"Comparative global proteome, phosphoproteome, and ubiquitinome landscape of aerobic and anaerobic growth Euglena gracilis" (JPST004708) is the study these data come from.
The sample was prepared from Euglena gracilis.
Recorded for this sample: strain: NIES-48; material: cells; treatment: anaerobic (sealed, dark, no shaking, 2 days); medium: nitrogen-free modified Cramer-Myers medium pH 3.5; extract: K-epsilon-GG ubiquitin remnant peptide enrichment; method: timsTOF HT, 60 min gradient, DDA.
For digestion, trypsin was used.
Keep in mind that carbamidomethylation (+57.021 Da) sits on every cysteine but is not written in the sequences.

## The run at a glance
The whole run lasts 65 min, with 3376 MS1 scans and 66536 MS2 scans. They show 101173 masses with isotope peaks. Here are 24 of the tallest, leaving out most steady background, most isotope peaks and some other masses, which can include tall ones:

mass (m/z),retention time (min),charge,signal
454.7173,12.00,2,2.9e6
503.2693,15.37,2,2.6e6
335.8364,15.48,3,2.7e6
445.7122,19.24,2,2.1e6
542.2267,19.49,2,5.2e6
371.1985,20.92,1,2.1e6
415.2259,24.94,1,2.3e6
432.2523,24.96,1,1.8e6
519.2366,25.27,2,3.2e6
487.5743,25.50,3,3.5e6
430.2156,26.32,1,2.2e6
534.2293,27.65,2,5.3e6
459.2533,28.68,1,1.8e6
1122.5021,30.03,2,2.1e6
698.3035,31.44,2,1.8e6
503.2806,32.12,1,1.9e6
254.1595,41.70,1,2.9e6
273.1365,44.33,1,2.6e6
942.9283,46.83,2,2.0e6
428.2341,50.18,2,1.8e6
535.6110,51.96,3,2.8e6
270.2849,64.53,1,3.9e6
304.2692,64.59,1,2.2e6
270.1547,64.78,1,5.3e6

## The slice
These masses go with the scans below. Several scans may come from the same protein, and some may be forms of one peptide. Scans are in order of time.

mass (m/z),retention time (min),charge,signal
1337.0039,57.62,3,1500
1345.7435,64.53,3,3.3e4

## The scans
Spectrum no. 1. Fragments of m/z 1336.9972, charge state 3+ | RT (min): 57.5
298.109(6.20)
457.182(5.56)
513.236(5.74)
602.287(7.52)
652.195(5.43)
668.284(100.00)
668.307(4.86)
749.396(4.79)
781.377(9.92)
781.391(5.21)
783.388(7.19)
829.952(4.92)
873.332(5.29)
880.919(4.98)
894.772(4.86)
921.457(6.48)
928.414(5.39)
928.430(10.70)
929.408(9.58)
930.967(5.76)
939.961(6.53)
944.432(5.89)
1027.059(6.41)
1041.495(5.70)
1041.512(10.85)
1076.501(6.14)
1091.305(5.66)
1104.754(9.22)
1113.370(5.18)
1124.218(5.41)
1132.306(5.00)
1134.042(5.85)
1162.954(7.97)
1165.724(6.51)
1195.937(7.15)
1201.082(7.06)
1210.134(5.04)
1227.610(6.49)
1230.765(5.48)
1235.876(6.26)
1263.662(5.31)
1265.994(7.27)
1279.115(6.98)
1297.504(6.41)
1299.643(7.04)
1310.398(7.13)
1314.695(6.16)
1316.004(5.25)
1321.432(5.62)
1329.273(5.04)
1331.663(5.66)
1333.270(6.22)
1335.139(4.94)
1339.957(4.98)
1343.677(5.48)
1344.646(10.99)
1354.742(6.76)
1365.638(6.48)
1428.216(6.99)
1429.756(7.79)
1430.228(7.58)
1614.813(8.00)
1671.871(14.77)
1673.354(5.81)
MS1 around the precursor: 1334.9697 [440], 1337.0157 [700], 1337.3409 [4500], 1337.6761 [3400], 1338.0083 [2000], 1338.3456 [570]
Labelled peaks:
- 668.31: y5
- 781.39: y6
- 928.43: y7
- 1041.51: y8
- 1314.70: y25^2+
- 783.39: b17^2+
- 1279.12: b28^2+
- 1428.22: b31^2+
- 1614.81: b34^2+
- 921.46: y16-NH3^2+
- 930.97: b21-NH3^2+
Proposed peptide: EMQSEAGAAGALHGALAAGAIATTFTASQGLLLM(+15.99)IPNM(+15.99)YK
Conf.: low
From: Pyruvate dehydrogenase [NADP(+)], mitochondrial (PNO, Q94IN5, Euglena gracilis), if the peptide is right

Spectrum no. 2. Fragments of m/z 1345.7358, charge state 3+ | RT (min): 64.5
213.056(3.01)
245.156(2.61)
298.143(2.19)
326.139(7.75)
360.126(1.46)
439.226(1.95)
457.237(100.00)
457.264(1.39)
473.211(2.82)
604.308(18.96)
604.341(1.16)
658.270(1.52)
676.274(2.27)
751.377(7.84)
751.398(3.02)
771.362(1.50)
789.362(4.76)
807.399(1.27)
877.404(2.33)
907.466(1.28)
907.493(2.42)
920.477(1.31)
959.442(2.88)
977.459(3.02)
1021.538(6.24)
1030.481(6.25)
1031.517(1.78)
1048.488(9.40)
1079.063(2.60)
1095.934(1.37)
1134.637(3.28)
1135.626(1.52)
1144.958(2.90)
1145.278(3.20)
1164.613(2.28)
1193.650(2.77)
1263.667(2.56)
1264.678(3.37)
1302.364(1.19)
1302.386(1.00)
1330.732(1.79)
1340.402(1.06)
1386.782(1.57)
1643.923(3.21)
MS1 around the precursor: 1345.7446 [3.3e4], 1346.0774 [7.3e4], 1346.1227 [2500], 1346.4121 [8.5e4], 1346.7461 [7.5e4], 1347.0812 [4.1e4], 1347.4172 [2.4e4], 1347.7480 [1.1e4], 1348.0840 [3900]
Labelled peaks:
- 457.26: y4
- 604.34: y5
- 751.40: y6
- 907.49: y7
- 1021.54: y8
- 1134.64: y9
- 1263.67: y10
- 789.36: b6
- 977.46: b8
- 1048.49: b9
- 658.27: b5-H2O
- 771.36: b6-H2O
- 959.44: b8-H2O
- 1030.48: b9-H2O
- 1135.63: y9 13C
- 1264.68: y10 13C
Proposed peptide: YFTTYLSTAPVVAVLWFTLTASLLIEINRFFPDIL
Conf.: fairly high
From: Photosystem I reaction center subunit IX (psaJ, P30394, Euglena gracilis)

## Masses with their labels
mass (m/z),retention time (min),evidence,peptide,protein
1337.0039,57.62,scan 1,EMQSEAGAAGALHGALAAGAIATTFTASQGLLLM(+15.99)IPNM(+15.99)YK (uncertain),"PNO, if the peptide is right"
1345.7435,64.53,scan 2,YFTTYLSTAPVVAVLWFTLTASLLIEINRFFPDIL,psaJ